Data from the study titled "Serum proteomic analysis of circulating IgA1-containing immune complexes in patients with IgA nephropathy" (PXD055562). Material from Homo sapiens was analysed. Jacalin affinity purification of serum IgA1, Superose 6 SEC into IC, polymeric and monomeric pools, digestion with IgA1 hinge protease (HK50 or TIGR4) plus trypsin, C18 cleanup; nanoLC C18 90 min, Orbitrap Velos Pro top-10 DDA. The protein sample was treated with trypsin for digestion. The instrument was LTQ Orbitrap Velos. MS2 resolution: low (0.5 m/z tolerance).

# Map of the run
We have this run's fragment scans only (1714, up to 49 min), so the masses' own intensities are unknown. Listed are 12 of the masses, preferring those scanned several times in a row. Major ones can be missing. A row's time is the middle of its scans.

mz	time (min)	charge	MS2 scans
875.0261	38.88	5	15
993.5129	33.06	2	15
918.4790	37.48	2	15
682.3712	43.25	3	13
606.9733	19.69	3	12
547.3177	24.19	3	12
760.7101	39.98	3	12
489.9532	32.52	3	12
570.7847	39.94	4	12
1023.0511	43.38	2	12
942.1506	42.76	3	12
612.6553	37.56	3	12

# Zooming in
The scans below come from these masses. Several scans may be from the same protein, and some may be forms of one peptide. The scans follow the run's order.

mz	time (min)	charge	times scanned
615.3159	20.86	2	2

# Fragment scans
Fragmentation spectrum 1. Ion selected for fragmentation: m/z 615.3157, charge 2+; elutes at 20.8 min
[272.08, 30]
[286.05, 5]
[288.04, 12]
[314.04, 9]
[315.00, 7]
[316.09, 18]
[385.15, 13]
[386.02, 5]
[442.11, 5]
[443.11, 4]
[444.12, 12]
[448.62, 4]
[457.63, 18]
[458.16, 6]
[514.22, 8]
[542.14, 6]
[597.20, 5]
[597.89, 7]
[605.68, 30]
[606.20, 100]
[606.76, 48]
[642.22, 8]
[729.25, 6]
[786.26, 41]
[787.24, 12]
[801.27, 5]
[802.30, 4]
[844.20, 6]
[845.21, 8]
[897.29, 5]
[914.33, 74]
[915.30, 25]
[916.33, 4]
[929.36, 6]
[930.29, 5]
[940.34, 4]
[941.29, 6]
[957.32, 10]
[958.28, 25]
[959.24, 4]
ID: ENASEGKGPGKR
Confidence: 90%
Source protein: Chromodomain-helicase-DNA-binding protein 2 (CHD2, O14647)
Annotation:
[272.08, 30] = none
[286.05, 5] = y2-NH3
[288.04, 12] = none
[314.04, 9] = none
[315.00, 7] = none
[316.09, 18] = none
[385.15, 13] = b4-NH3
[386.02, 5] = none
[442.11, 5] = none
[443.11, 4] = none
[444.12, 12] = none
[448.62, 4] = none
[457.63, 18] = none
[458.16, 6] = y9(2+)
[514.22, 8] = y5
[542.14, 6] = none
[597.20, 5] = none
[597.89, 7] = none
[605.68, 30] = none
[606.20, 100] = precursor-H2O(2+)
[606.76, 48] = none
[642.22, 8] = y6
[729.25, 6] = none
[786.26, 41] = none
[787.24, 12] = none
[801.27, 5] = none
[802.30, 4] = none
[844.20, 6] = none
[845.21, 8] = none
[897.29, 5] = y9-H2O
[914.33, 74] = none
[915.30, 25] = none
[916.33, 4] = none
[929.36, 6] = none
[930.29, 5] = none
[940.34, 4] = none
[941.29, 6] = none
[957.32, 10] = none
[958.28, 25] = none
[959.24, 4] = none

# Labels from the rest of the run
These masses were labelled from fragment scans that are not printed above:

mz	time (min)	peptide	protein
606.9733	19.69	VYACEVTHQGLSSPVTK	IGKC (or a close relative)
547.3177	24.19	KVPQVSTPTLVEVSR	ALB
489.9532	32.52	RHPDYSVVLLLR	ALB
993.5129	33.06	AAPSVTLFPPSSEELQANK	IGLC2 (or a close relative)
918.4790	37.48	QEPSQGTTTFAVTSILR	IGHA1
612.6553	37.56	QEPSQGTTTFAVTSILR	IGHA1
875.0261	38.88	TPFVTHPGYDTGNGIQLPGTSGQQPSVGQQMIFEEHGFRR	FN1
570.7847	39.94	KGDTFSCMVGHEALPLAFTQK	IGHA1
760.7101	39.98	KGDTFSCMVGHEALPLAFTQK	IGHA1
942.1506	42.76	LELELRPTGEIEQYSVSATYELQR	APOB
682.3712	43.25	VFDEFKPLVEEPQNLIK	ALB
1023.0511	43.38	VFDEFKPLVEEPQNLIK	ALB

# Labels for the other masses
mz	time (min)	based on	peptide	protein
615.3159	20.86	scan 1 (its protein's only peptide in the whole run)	ENASEGKGPGKR	CHD2 (rests on one peptide)